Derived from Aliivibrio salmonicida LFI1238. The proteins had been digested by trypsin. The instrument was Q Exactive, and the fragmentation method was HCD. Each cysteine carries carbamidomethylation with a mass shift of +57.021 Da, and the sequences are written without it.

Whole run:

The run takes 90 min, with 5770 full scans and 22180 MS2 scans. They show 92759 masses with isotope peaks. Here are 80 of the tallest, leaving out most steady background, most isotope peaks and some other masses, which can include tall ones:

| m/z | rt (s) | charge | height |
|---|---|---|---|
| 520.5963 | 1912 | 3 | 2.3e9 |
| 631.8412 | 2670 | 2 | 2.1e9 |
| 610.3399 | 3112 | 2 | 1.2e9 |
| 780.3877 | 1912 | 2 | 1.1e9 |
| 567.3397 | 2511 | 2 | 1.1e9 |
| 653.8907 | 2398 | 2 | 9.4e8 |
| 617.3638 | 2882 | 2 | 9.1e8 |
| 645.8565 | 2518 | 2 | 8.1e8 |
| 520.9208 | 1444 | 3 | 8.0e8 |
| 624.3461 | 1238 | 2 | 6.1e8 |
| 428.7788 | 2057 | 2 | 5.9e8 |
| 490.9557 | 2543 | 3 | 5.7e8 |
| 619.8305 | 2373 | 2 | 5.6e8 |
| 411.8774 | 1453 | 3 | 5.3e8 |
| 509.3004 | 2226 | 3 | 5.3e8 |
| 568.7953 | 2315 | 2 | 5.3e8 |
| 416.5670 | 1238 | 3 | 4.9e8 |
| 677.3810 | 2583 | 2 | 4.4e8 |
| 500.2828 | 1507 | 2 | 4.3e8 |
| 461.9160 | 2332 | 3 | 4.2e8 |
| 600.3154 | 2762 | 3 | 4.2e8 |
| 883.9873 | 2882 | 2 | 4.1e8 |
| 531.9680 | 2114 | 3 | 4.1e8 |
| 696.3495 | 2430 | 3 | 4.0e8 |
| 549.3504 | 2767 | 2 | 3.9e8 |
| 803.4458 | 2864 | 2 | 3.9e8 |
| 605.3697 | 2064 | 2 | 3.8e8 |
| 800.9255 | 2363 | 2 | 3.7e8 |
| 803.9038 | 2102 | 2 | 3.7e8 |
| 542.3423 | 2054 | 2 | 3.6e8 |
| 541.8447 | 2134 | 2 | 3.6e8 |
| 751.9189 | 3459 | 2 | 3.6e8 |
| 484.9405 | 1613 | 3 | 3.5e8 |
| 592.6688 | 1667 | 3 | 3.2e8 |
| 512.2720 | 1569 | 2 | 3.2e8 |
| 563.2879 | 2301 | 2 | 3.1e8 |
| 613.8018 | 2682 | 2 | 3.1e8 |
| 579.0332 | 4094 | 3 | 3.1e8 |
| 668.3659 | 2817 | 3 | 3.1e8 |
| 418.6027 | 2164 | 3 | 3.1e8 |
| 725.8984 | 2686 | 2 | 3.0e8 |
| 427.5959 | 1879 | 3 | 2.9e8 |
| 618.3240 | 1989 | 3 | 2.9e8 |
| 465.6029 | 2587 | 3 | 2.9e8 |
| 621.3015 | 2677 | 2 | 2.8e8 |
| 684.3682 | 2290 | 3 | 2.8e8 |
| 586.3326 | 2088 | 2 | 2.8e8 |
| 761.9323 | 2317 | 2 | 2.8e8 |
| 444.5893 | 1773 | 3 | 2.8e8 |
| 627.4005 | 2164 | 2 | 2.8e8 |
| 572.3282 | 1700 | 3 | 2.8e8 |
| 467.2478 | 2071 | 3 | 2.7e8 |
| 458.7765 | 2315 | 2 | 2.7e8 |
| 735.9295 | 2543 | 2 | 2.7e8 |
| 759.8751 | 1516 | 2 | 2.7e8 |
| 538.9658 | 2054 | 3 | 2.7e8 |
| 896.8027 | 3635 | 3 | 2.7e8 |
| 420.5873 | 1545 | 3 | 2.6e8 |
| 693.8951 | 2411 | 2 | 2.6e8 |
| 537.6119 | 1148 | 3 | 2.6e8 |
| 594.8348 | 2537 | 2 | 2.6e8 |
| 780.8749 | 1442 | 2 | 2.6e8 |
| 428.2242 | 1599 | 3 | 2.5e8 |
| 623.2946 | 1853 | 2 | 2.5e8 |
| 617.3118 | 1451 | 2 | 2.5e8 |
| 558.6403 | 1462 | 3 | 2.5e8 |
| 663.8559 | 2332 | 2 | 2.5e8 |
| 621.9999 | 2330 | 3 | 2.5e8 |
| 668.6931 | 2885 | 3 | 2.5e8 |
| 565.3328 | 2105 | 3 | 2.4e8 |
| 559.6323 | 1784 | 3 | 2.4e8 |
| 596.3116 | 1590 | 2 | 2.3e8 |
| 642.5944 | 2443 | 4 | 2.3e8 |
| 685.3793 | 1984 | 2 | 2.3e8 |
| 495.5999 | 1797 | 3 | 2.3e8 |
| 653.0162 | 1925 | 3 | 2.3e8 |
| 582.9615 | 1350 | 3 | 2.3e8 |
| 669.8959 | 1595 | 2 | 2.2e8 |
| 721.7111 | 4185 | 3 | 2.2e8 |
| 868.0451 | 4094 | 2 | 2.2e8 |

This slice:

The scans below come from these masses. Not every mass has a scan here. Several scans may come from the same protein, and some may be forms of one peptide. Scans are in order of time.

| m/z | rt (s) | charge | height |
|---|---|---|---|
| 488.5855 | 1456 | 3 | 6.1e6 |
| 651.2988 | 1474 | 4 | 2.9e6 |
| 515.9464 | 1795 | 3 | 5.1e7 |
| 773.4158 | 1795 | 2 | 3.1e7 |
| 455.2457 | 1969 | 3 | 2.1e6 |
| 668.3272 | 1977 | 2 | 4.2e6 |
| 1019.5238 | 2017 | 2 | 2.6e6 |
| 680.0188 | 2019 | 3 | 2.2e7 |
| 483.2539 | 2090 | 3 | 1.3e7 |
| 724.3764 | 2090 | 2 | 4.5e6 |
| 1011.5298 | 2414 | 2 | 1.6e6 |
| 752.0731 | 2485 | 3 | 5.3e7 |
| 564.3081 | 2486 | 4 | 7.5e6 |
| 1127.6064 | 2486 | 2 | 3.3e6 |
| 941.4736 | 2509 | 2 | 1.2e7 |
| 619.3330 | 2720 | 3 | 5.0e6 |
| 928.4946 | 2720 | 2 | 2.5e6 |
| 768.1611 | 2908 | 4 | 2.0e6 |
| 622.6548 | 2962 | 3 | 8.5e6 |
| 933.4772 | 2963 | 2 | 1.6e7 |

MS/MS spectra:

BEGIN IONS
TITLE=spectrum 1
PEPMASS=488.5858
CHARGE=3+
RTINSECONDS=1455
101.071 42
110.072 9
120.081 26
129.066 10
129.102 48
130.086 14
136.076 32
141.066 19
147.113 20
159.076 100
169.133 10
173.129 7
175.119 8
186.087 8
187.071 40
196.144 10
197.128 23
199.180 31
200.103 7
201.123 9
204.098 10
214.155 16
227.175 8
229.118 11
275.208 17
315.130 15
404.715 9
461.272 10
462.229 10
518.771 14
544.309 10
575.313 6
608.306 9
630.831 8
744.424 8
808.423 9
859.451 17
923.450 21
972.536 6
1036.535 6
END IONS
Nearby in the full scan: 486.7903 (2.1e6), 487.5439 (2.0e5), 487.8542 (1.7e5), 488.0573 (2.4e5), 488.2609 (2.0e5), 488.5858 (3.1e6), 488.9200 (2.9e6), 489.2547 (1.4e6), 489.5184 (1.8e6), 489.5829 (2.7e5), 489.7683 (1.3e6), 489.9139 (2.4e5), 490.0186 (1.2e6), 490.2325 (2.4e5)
Matched peaks: y1 +K (147.113), y2 +K (275.208), y4 +GE (461.272), y5 +M(+15.99) (608.306), y7 +SL (808.423), y7 2+ (404.715), y8 +D (923.450), y8 2+ (462.229), y9 +I (1036.535), y9 2+ (518.771), y10 2+ +I (575.313), b2 +DA (187.071), b3 +Q (315.130), y1-H2O (129.102), y1-NH3 (130.086), y5-CH4SO (544.309), y7-CH4SO (744.424), y8-CH4SO (859.451), y9-CH4SO (972.536), y11-NH3 2+ (630.831), a2 (159.076), internal-SL-CO (173.129), internal-II-CO (199.180), internal-AQ (200.103), internal-SL (201.123), internal-II (227.175), internal-ID (229.118), imm. Q (101.071)
Rank 1: DAQIIDSLM(+15.99)GEKK
Estimated confidence: 0.99

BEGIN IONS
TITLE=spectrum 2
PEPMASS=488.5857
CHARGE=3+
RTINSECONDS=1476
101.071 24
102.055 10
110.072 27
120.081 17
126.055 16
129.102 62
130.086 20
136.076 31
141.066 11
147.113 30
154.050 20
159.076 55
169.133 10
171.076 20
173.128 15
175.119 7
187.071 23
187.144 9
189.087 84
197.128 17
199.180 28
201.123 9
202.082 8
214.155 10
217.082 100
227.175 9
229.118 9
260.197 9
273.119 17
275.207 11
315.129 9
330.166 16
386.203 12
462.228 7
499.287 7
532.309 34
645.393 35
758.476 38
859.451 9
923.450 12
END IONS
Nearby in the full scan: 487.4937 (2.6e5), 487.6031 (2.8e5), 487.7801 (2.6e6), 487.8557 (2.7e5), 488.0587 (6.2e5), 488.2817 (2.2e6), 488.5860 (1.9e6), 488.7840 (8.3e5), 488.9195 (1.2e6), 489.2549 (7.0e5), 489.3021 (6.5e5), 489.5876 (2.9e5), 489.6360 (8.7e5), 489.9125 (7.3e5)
The same precursor as scan 1 and at about the same time. Shared peaks include scan 1's b2, b3, y1, y2, y8 and y8 2+.
Matched peaks: y1 +K (147.113), y2 +K (275.207), y8 (923.450), y8 2+ (462.228), b2 +DA (187.071), b3 +Q (315.129), y1-H2O (129.102), y1-NH3 (130.086), y8-CH4SO (859.451), a2 (159.076), imm. Q (101.071), imm. E (102.055)
Rank 1: DAQIIDSLM(+15.99)GEKK
Estimated confidence: 0.90
Likely interfering peptide: SELLSNALK, 2+, precursor 487.78. Ions: b2 (217.082), y2 (260.197), b3 (330.166), y5 (532.309), y6 (645.393), y7 (758.476)

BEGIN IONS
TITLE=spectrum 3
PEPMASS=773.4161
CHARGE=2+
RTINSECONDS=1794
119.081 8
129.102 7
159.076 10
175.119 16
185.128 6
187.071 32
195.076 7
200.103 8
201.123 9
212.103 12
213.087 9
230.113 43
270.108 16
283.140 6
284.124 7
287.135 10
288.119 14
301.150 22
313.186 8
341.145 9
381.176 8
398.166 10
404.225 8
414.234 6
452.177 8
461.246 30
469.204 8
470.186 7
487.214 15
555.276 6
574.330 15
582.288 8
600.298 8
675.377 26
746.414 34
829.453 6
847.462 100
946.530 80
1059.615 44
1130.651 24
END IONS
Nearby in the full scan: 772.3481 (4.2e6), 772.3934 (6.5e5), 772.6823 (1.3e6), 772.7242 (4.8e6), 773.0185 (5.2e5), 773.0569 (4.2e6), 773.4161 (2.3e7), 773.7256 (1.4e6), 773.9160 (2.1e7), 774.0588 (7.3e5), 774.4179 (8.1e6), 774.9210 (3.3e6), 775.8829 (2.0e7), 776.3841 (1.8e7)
Matched peaks: y1 +R (175.119), y3 +TQ (404.225), y4 +G (461.246), y5 +L (574.330), y6 +T (675.377), y7 +A (746.414), y8 +T (847.462), y9 +V (946.530), y10 +L (1059.615), y11 +A (1130.651), b2 +GE (187.071), b3 +T (288.119), b5 +QA (487.214), b6 +L (600.298), y8-H2O (829.453), b3-H2O (270.108), b4-H2O (398.166), b5-H2O (469.204), b5-NH3 (470.186), b6-H2O (582.288), a2 (159.076), internal-AL (185.128), internal-QA (200.103), internal-VT (201.123), internal-TQ-H2O (212.103), internal-TQ (230.113), internal-TQA-H2O (283.140), internal-GTQ (287.135), internal-TQA (301.150), internal-QAL (313.186), internal-TQAL (414.234)
Rank 1: GETQALVTATLGTQR
Estimated confidence: 0.99

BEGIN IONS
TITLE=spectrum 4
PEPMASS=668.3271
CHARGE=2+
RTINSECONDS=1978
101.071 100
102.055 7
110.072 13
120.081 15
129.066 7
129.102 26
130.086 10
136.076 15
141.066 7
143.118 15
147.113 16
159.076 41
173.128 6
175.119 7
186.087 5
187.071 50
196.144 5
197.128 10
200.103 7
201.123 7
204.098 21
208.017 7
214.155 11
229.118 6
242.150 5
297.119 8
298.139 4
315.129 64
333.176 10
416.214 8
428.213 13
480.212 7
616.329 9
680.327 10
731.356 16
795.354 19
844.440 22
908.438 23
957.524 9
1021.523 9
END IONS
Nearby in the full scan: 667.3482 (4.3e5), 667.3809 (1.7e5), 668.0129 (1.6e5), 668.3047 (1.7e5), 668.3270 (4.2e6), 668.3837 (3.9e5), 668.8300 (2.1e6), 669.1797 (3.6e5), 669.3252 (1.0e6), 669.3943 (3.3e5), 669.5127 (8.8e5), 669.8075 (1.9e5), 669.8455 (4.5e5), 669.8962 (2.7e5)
Relative to scan 2, this peptide measures about 128.10 Da lighter. Shared peaks include that scan's b2, b3 and y1. Shifted by that mass: that scan's y8 to 795.354 (y7 here).
Matched peaks: y1 +K (147.113), y3 +GE (333.176), y4 +M(+15.99) (480.212), y6 +SL (680.327), y7 +D (795.354), y8 +I (908.438), y9 +I (1021.523), b2 +DA (187.071), b3 +Q (315.129), b4 +I (428.213), y1-H2O (129.102), y1-NH3 (130.086), y4-CH4SO (416.214), y6-CH4SO (616.329), y7-CH4SO (731.356), y8-CH4SO (844.440), y9-CH4SO (957.524), b3-H2O (297.119), a2 (159.076), internal-SL-CO (173.128), internal-AQ (200.103), internal-SL (201.123), internal-QI-CO (214.155), internal-ID (229.118), internal-QI (242.150), imm. Q (101.071), imm. E (102.055)
Rank 1: DAQIIDSLM(+15.99)GEK
Estimated confidence: 0.99

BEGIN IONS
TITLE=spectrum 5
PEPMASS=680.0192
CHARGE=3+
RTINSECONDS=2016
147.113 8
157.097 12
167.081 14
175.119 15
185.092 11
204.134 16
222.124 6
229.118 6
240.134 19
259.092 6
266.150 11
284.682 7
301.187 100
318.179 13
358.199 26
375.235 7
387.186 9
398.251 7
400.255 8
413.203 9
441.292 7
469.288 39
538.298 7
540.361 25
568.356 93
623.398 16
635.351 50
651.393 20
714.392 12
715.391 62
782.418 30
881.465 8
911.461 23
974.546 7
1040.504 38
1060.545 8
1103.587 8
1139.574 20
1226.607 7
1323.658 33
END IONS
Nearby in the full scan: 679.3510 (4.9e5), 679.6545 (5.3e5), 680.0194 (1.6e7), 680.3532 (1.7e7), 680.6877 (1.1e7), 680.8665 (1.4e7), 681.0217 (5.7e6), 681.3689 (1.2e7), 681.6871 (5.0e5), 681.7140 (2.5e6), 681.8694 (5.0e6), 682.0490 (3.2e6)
Matched peaks: y1 +R (175.119), y3 +TV (375.235), y4 +Y (538.298), y5 +P (635.351), y5 2+ (318.179), y6 +F (782.418), y7 +E (911.461), y8 +E (1040.504), y9 +V (1139.574), y10 +S (1226.607), y11 +P (1323.658), b4 (398.251), b5 +A (469.288), b6 +V (568.356), b6 2+ (284.682), b7 +M(+15.99) (715.391), b7 2+ (358.199), b7-CH4SO (651.393), b9-H2O (881.465), a5 (441.292), a6 (540.361), internal-PS-CO (157.097), internal-PS-H2O (167.081), internal-PS (185.092), internal-VE (229.118), internal-EE (259.092), internal-PSVE (413.203)
Rank 1: RGIAAVM(+15.99)PSVEEFPYTVR
Estimated confidence: 0.99
Likely interfering peptide: EKEFLGWAVPGK, 2+, precursor 680.87. Ions: y1 (147.113), y2 (204.134), y3 (301.187), b3 (387.186), y4 (400.255), y7 (714.392), y9 (974.546), b9 (1060.545), y10 (1103.587)

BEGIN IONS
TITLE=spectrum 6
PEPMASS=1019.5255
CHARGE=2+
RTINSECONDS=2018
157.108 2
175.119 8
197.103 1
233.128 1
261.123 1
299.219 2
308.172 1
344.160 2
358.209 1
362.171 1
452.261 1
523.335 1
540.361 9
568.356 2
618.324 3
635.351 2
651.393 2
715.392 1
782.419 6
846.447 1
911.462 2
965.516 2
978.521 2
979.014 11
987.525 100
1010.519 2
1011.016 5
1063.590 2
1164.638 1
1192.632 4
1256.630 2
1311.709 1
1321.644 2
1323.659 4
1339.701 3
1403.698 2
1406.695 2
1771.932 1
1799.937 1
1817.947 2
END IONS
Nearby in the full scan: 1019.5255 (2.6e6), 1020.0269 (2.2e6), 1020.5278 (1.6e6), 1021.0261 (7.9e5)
The same neutral mass as scan 5, at another charge and at about the same time. Shared peaks include scan 5's b6, b7, y1, y5, y6, y7 and y11.
Matched peaks: y1 +R (175.119), y5 (635.351), y6 +F (782.419), y7 +E (911.462), y11 (1323.659), b6 (568.356), b7 +M(+15.99) (715.392), b12 (1256.630), b13 +F (1403.698), y1-H2O (157.108), y3-NH3 (358.209), y5-NH3 (618.324), y12-CH4SO (1406.695), y17-CH4SO (1817.947), b2-NH3 (197.103), b5-NH3 (452.261), b7-CH4SO (651.393), b11-CH4SO (1063.590), b12-CH4SO (1192.632), b13-CH4SO (1339.701), b17-CH4SO (1799.937), a3 (299.219), a6 (540.361), precursor-CH4SO 2+ (987.525), precursor-H2O 2+ (1010.519), precursor-NH3 2+ (1011.016), internal-PYT-H2O (344.160), internal-PYT (362.171)
Rank 1: RGIAAVM(+15.99)PSVEEFPYTVR
Estimated confidence: 0.90

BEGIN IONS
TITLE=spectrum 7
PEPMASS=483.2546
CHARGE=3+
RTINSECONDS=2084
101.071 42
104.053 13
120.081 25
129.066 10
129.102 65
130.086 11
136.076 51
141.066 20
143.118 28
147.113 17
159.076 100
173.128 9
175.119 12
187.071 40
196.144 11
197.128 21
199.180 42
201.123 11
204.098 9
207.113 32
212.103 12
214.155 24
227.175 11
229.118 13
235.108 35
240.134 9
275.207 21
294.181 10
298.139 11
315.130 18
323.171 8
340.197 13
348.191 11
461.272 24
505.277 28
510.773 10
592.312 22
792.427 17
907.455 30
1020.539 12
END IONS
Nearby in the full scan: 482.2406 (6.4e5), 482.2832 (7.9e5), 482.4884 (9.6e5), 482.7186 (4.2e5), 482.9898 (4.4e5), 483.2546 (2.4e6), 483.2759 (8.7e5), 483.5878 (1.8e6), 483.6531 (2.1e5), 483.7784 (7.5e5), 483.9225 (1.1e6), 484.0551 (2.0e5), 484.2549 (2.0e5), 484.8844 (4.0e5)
Against scan 2, the neutral mass is about 15.99 Da lighter. Recurring here: that scan's b2, b3, y1 and y2. Moved by the same mass: that scan's y8 to 907.455.
Matched peaks: y1 +K (147.113), y2 +K (275.207), y4 +GE (461.272), y5 +M (592.312), y7 +SL (792.427), y8 +D (907.455), y9 +I (1020.539), y9 2+ (510.773), b2 +DA (187.071), b3 +Q (315.130), y1-H2O (129.102), y1-NH3 (130.086), a2 (159.076), imm. Q (101.071), imm. M (104.053)
Rank 1: DAQIIDSLMGEKK
Estimated confidence: 0.99

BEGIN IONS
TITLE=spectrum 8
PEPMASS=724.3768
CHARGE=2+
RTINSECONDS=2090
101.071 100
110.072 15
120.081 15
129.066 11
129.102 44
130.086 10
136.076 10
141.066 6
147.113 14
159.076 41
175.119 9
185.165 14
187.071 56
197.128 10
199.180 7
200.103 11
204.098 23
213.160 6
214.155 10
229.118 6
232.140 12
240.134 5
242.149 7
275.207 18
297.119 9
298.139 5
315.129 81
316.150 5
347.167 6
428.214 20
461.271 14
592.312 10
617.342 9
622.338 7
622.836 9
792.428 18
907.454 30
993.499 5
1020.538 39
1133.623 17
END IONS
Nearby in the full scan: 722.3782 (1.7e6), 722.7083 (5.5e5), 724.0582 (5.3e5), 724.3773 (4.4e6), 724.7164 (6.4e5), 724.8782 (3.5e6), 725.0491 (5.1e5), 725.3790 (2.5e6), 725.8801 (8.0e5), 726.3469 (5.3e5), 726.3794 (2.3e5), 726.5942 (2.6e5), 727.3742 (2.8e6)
The same neutral mass as scan 7, at another charge and at about the same time. Shared peaks include that scan's b3, y1, y2, y4, y5, y7, y8 and y9.
Matched peaks: y1 +K (147.113), y2 +K (275.207), y4 +GE (461.271), y5 +M (592.312), y7 +SL (792.428), y8 +D (907.454), y9 +I (1020.538), y10 +I (1133.623), b2 +DA (187.071), b3 +Q (315.129), b4 +I (428.214), y1-H2O (129.102), y1-NH3 (130.086), y11-H2O 2+ (622.338), y11-NH3 2+ (622.836), b3-H2O (297.119), a2 (159.076), internal-AQ (200.103), internal-QI-CO (214.155), internal-ID (229.118), internal-QI (242.149), internal-IDS-H2O (298.139), internal-IDS (316.150), imm. Q (101.071)
Rank 1: DAQIIDSLMGEKK
Estimated confidence: 0.99

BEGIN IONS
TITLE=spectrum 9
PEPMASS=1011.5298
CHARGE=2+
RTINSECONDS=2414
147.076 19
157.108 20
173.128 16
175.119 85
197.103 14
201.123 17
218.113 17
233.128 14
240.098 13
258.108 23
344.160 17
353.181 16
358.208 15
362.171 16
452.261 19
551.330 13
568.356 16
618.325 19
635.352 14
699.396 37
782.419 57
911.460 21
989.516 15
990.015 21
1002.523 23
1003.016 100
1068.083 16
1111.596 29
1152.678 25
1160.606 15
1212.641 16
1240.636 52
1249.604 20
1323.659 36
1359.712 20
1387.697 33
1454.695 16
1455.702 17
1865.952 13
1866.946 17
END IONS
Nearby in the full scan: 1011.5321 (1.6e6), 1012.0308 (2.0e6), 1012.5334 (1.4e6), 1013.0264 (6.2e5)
Compared with scan 5, this peptide measures about 15.99 Da lighter. Recurring here: scan 5's b6, y1, y5, y6, y7 and y11. Moved by the same mass: that scan's b7 to 699.396.
Matched peaks: y1 +R (175.119), y5 (635.352), y6 +F (782.419), y7 +E (911.460), y11 (1323.659), y12 +M (1454.695), y17 (1865.952), b6 (568.356), b7 +M (699.396), b11 (1111.596), b12 +E (1240.636), b13 +F (1387.697), y1-H2O (157.108), y3-NH3 (358.208), y5-NH3 (618.325), b2-NH3 (197.103), b5-NH3 (452.261), b6-NH3 (551.330), a12 (1212.641), a13 (1359.712), precursor-H2O 2+ (1002.523), precursor-NH3 2+ (1003.016), internal-TV-CO (173.128), internal-TV (201.123), internal-PYT-H2O (344.160), internal-PYT (362.171), y12 isotope (1455.702), y17 isotope (1866.946)
Rank 1: RGIAAVMPSVEEFPYTVR
Estimated confidence: 0.90

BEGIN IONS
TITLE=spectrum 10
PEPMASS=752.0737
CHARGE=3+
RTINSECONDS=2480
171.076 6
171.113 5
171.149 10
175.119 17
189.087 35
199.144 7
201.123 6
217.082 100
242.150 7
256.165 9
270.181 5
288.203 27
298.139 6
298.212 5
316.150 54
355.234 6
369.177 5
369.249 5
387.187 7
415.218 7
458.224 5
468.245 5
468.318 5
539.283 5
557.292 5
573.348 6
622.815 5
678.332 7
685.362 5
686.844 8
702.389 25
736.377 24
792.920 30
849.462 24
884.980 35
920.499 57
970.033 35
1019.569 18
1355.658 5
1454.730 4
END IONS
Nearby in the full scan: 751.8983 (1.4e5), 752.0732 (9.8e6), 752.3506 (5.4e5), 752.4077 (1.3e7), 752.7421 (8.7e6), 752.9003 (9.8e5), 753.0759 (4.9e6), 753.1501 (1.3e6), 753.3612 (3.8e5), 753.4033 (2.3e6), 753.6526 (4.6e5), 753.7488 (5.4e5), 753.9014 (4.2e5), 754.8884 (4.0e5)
Matched peaks: y1 +R (175.119), y2 +I (288.203), y4 +RE (573.348), y5 +E (702.389), y10 2+ (622.815), y11 2+ +Q (686.844), y12 2+ +V (736.377), y13 2+ +L (792.920), y14 2+ +L (849.462), y15 2+ +A (884.980), y16 2+ +A (920.499), y17 2+ +V (970.033), y18 2+ +V (1019.569), b2 +SE (217.082), b3 +V (316.150), b4 +V (415.218), b6 +AA (557.292), y5-NH3 (685.362), y11-NH3 (1355.658), y11-NH3 2+ (678.332), y12-NH3 (1454.730), b3-H2O (298.139), b5-H2O (468.245), b6-H2O (539.283), a2 (189.087), internal-VA (171.113), internal-VV-CO (171.149), internal-VV (199.144), internal-VAA (242.150), internal-AAL (256.165), internal-VVA (270.181), internal-ALL (298.212), internal-VAAL (355.234), internal-AALL (369.249)
Rank 1: SEVVAALLVQNEALDEREIR
Estimated confidence: 0.99

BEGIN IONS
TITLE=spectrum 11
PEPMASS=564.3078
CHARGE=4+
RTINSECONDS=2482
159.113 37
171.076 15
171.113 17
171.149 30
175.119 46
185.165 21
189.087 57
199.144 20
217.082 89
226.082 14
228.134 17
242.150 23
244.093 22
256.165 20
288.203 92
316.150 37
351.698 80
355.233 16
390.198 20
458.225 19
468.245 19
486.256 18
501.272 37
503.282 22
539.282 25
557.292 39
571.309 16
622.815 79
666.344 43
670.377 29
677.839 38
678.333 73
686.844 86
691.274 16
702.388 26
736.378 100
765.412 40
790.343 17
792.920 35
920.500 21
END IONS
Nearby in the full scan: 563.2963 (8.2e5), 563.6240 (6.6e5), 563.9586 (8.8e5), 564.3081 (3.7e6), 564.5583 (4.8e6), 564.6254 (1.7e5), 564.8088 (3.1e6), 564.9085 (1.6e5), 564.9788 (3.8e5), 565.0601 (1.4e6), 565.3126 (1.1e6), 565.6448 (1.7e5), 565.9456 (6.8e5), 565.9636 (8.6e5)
The same neutral mass as scan 10, in a different charge state and at about the same time. The peaks in common include scan 10's y1, y2, y5, y10 2+, y11 2+, y12 2+, y13 2+ and y16 2+.
Matched peaks: y1 +R (175.119), y2 +I (288.203), y5 +ERE (702.388), y5 2+ (351.698), y8 2+ +ALD (501.272), y10 2+ +NE (622.815), y11 2+ +Q (686.844), y12 2+ +V (736.378), y13 2+ +L (792.920), y16 2+ +AAL (920.500), b2 +SE (217.082), b3 +V (316.150), b5 +VA (486.256), b6 +A (557.292), b7 +L (670.377), y11-H2O 2+ (677.839), y11-NH3 2+ (678.333), b5-H2O (468.245), b6-H2O (539.282), a2 (189.087), internal-VA (171.113), internal-VV-CO (171.149), internal-VV (199.144), internal-NE-H2O (226.082), internal-VQ (228.134), internal-VAA (242.150), internal-NE (244.093), internal-AAL (256.165), internal-VAAL (355.233)
Rank 1: SEVVAALLVQNEALDEREIR
Estimated confidence: 0.99

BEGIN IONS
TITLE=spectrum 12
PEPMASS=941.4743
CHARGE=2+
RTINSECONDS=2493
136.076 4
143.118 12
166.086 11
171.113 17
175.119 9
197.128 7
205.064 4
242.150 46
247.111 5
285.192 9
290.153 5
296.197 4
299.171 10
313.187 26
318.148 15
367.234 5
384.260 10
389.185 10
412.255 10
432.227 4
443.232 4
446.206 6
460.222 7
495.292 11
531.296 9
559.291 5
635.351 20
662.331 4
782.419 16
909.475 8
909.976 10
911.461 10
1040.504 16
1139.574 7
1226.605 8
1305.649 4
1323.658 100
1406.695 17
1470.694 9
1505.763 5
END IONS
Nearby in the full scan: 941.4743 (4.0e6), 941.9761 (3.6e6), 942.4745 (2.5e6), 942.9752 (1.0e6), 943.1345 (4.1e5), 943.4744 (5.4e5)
Against scan 5, the neutral mass is about 156.10 Da lighter. Shared peaks include scan 5's y1, y5, y6, y7, y8, y9, y10 and y11. Moved by the same mass: scan 5's b4 to 242.150 (b3 here), b5 to 313.187 (b4 here), b6 to 412.255 (b5 here), b7 to 559.291 (b6 here).
Matched peaks: y1 +R (175.119), y5 (635.351), y6 +F (782.419), y7 +E (911.461), y8 +E (1040.504), y9 +V (1139.574), y10 +S (1226.605), y11 +P (1323.658), y11 2+ (662.331), y12 +M(+15.99) (1470.694), b2 +GI (171.113), b3 +A (242.150), b4 +A (313.187), b5 +V (412.255), b6 +M(+15.99) (559.291), y11-H2O (1305.649), y12-CH4SO (1406.695), y13-CH4SO (1505.763), b6-CH4SO (495.292), a2 (143.118), a4 (285.192), a5 (384.260), a6 (531.296), precursor-CH4SO 2+ (909.475), internal-VM(+15.99) (247.111), internal-AVM(+15.99) (318.148), internal-AAVM(+15.99) (389.185), imm. Y (136.076), precursor-CH4SO 2+ isotope (909.976)
Rank 1: GIAAVM(+15.99)PSVEEFPYTVR
Estimated confidence: 0.99

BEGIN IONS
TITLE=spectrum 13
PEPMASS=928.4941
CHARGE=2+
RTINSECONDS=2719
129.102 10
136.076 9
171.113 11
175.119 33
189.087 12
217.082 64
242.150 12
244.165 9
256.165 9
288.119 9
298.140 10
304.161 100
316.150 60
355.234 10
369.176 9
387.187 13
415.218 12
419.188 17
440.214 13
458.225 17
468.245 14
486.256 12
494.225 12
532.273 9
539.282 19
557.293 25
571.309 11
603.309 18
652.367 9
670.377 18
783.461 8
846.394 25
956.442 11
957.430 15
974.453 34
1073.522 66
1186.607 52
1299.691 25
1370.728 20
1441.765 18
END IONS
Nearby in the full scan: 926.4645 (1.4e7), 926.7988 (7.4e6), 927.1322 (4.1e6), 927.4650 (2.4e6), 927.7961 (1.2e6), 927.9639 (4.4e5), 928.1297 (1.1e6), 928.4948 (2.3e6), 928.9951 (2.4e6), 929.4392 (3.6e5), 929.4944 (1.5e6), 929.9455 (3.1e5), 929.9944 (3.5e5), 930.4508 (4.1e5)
Compared with scan 10, the neutral mass is about 398.23 Da lighter. The peaks in common include scan 10's b2, b3, b4, b6 and y1. Shifted by that mass: scan 10's y5 to 304.161 (y2 here).
Matched peaks: y1 +R (175.119), y2 +E (304.161), y3 +D (419.188), y4 +L (532.273), y5 +A (603.309), y7 +NE (846.394), y8 +Q (974.453), y9 +V (1073.522), y10 +L (1186.607), y11 +L (1299.691), y12 +A (1370.728), y13 +A (1441.765), b2 +SE (217.082), b3 +V (316.150), b4 +V (415.218), b5 +A (486.256), b6 +A (557.293), b7 +L (670.377), b8 +L (783.461), y8-H2O (956.442), y8-NH3 (957.430), b3-H2O (298.140), b5-H2O (468.245), b6-H2O (539.282), b7-H2O (652.367), a2 (189.087), internal-VA (171.113), internal-VAA (242.150), internal-AAL (256.165), internal-VAAL (355.234)
Rank 1: SEVVAALLVQNEALDER
Estimated confidence: 0.99

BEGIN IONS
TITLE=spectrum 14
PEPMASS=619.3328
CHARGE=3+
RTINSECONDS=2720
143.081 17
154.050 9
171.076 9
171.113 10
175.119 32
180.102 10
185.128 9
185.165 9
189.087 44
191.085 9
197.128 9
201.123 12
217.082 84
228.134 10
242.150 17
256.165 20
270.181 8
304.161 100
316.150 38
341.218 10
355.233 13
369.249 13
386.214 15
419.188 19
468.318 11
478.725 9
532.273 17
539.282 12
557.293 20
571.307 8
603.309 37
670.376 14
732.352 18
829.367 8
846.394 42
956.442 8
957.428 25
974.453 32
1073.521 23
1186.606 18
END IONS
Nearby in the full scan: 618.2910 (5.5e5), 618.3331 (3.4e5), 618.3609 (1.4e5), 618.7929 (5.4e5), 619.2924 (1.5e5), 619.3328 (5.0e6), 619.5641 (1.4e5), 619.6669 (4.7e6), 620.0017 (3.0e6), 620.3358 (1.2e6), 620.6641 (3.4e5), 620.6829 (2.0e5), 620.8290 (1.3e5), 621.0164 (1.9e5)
Same neutral mass as scan 13, in a different charge state and at about the same time. The peaks in common include that scan's y2, y3, y4, y5, y7, y8, y9 and y10.
Matched peaks: y1 +R (175.119), y2 +E (304.161), y3 +D (419.188), y4 +L (532.273), y5 +A (603.309), y6 +E (732.352), y7 +N (846.394), y8 +Q (974.453), y9 +V (1073.521), y10 +L (1186.606), b2 +SE (217.082), b3 +V (316.150), b6 +VAA (557.293), b7 +L (670.376), y7-NH3 (829.367), y8-H2O (956.442), y8-NH3 (957.428), y8-H2O 2+ (478.725), b6-H2O (539.282), a2 (189.087), internal-AA (143.081), internal-VA (171.113), internal-AL (185.128), internal-VQ (228.134), internal-VAA (242.150), internal-AAL (256.165), internal-VVA (270.181), internal-LVQ (341.218), internal-VAAL (355.233), internal-AALL (369.249)
Rank 1: SEVVAALLVQNEALDER
Estimated confidence: 0.99

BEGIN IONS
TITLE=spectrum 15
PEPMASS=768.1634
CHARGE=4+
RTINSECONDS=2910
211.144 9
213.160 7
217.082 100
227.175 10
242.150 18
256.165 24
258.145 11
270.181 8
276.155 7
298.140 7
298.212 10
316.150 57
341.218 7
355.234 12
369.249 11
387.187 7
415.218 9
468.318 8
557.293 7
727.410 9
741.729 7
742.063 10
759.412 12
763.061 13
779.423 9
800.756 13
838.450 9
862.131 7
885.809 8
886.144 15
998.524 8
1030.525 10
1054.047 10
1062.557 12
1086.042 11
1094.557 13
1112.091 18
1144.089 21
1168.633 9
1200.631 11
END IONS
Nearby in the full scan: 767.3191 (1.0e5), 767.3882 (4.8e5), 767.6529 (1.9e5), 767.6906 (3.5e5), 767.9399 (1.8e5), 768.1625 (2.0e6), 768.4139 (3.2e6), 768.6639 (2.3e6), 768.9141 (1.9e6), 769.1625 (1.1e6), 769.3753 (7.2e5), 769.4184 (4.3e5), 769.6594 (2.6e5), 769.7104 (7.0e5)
Relative to scan 11, the neutral mass is about 815.42 Da heavier. Recurring here: that scan's b2, b3 and b6. Shifted by that mass, divided by the ion's charge: scan 11's y5 2+ to 759.412 (y13 2+ here), y10 2+ to 1030.525 (y18 2+ here), y11 2+ to 1094.557 (y19 2+ here), y12 2+ to 1144.089 (y20 2+ here), y13 2+ to 1200.631 (y21 2+ here).
Matched peaks: y2 +EK (276.155), y13 2+ (759.412), y18 2+ (1030.525), y19 2+ +Q (1094.557), y20 2+ +V (1144.089), y20 3+ (763.061), y21 2+ +L (1200.631), y21 3+ (800.756), y22 3+ +L (838.450), y23 3+ +A (862.131), y24 3+ +A (885.809), b2 +SE (217.082), b3 +V (316.150), b4 +V (415.218), b6 +AA (557.293), y2-H2O (258.145), y13-CH4SO 2+ (727.410), y18-CH4SO 2+ (998.524), y19-CH4SO 2+ (1062.557), y19-NH3 2+ (1086.042), y20-CH4SO 2+ (1112.091), y21-CH4SO 2+ (1168.633), b3-H2O (298.140), internal-LV (213.160), internal-LL (227.175), internal-VAA (242.150), internal-AAL (256.165), internal-VVA (270.181), internal-ALL (298.212), internal-LVQ (341.218), internal-VAAL (355.234), internal-AALL (369.249), y24 3+ isotope (886.144)
Rank 1: SEVVAALLVQNEALDEREIRGM(+15.99)LGALEK
Estimated confidence: 0.90

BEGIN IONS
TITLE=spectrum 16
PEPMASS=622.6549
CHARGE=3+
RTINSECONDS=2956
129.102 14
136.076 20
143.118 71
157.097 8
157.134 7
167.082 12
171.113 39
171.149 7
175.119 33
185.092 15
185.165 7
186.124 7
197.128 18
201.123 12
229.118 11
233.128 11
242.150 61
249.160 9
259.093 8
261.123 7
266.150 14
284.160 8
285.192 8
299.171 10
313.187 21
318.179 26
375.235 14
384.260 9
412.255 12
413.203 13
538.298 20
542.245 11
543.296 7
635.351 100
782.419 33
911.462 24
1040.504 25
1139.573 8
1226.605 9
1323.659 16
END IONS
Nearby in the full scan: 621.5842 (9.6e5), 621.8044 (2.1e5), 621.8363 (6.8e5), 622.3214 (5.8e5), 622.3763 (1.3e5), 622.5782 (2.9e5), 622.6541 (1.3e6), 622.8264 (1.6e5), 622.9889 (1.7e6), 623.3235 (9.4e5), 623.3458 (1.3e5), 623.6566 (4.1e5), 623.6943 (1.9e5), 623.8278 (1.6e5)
Against scan 12, the neutral mass is about 15.99 Da lighter. Recurring here: that scan's y1, y5, y6, y7, y8, y9, y10 and y11. Shifted by that mass: that scan's b6 to 543.296.
Matched peaks: y1 +R (175.119), y3 +TV (375.235), y4 +Y (538.298), y5 +P (635.351), y5 2+ (318.179), y6 +F (782.419), y7 +E (911.462), y8 +E (1040.504), y9 +V (1139.573), y10 +S (1226.605), y11 +P (1323.659), b2 +GI (171.113), b3 +A (242.150), b4 +A (313.187), b5 +V (412.255), b6 +M (543.296), a2 (143.118), a4 (285.192), a5 (384.260), internal-PS-CO (157.097), internal-PS-H2O (167.082), internal-PS (185.092), internal-TV (201.123), internal-VE (229.118), internal-PY-CO (233.128), internal-EE (259.093), internal-PY (261.123), internal-PSV-H2O (266.150), internal-PSV (284.160), internal-PSVE (413.203), internal-PSVEE (542.245), imm. Y (136.076)
Rank 1: GIAAVMPSVEEFPYTVR
Estimated confidence: 0.99

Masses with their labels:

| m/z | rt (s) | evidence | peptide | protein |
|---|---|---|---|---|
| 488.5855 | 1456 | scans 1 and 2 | DAQIIDSLM(+15.99)GEKK | pnp |
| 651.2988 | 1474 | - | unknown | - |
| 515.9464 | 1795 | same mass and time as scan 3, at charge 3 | GETQALVTATLGTQR | pnp |
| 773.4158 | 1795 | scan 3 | GETQALVTATLGTQR | pnp |
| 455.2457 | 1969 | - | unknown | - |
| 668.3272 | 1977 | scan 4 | DAQIIDSLM(+15.99)GEK | pnp |
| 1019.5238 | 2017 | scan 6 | RGIAAVM(+15.99)PSVEEFPYTVR | pnp |
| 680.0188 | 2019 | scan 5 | RGIAAVM(+15.99)PSVEEFPYTVR | pnp |
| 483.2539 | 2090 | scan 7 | DAQIIDSLMGEKK | pnp |
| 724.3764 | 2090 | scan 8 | DAQIIDSLMGEKK | pnp |
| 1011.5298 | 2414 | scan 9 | RGIAAVMPSVEEFPYTVR | pnp |
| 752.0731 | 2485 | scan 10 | SEVVAALLVQNEALDEREIR | pnp |
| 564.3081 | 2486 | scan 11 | SEVVAALLVQNEALDEREIR | pnp |
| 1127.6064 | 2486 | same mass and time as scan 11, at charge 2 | SEVVAALLVQNEALDEREIR | pnp |
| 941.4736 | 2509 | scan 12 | GIAAVM(+15.99)PSVEEFPYTVR | pnp |
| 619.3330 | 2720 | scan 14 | SEVVAALLVQNEALDER | pnp |
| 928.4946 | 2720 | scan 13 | SEVVAALLVQNEALDER | pnp |
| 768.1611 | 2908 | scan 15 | SEVVAALLVQNEALDEREIRGM(+15.99)LGALEK | pnp |
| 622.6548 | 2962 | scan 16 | GIAAVMPSVEEFPYTVR | pnp |
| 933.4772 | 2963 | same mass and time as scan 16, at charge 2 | GIAAVMPSVEEFPYTVR | pnp |

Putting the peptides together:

- Scans 1, 2, 3, 4, 5, 6, 7, 8, 9, 10, 11, 12, 13, 14, 15 and 16: 8 peptides of Polyribonucleotide nucleotidyltransferase (pnp, B6ENE6). These scans cover residues 276-303, 347-374 and 410-427 of its 709 residues.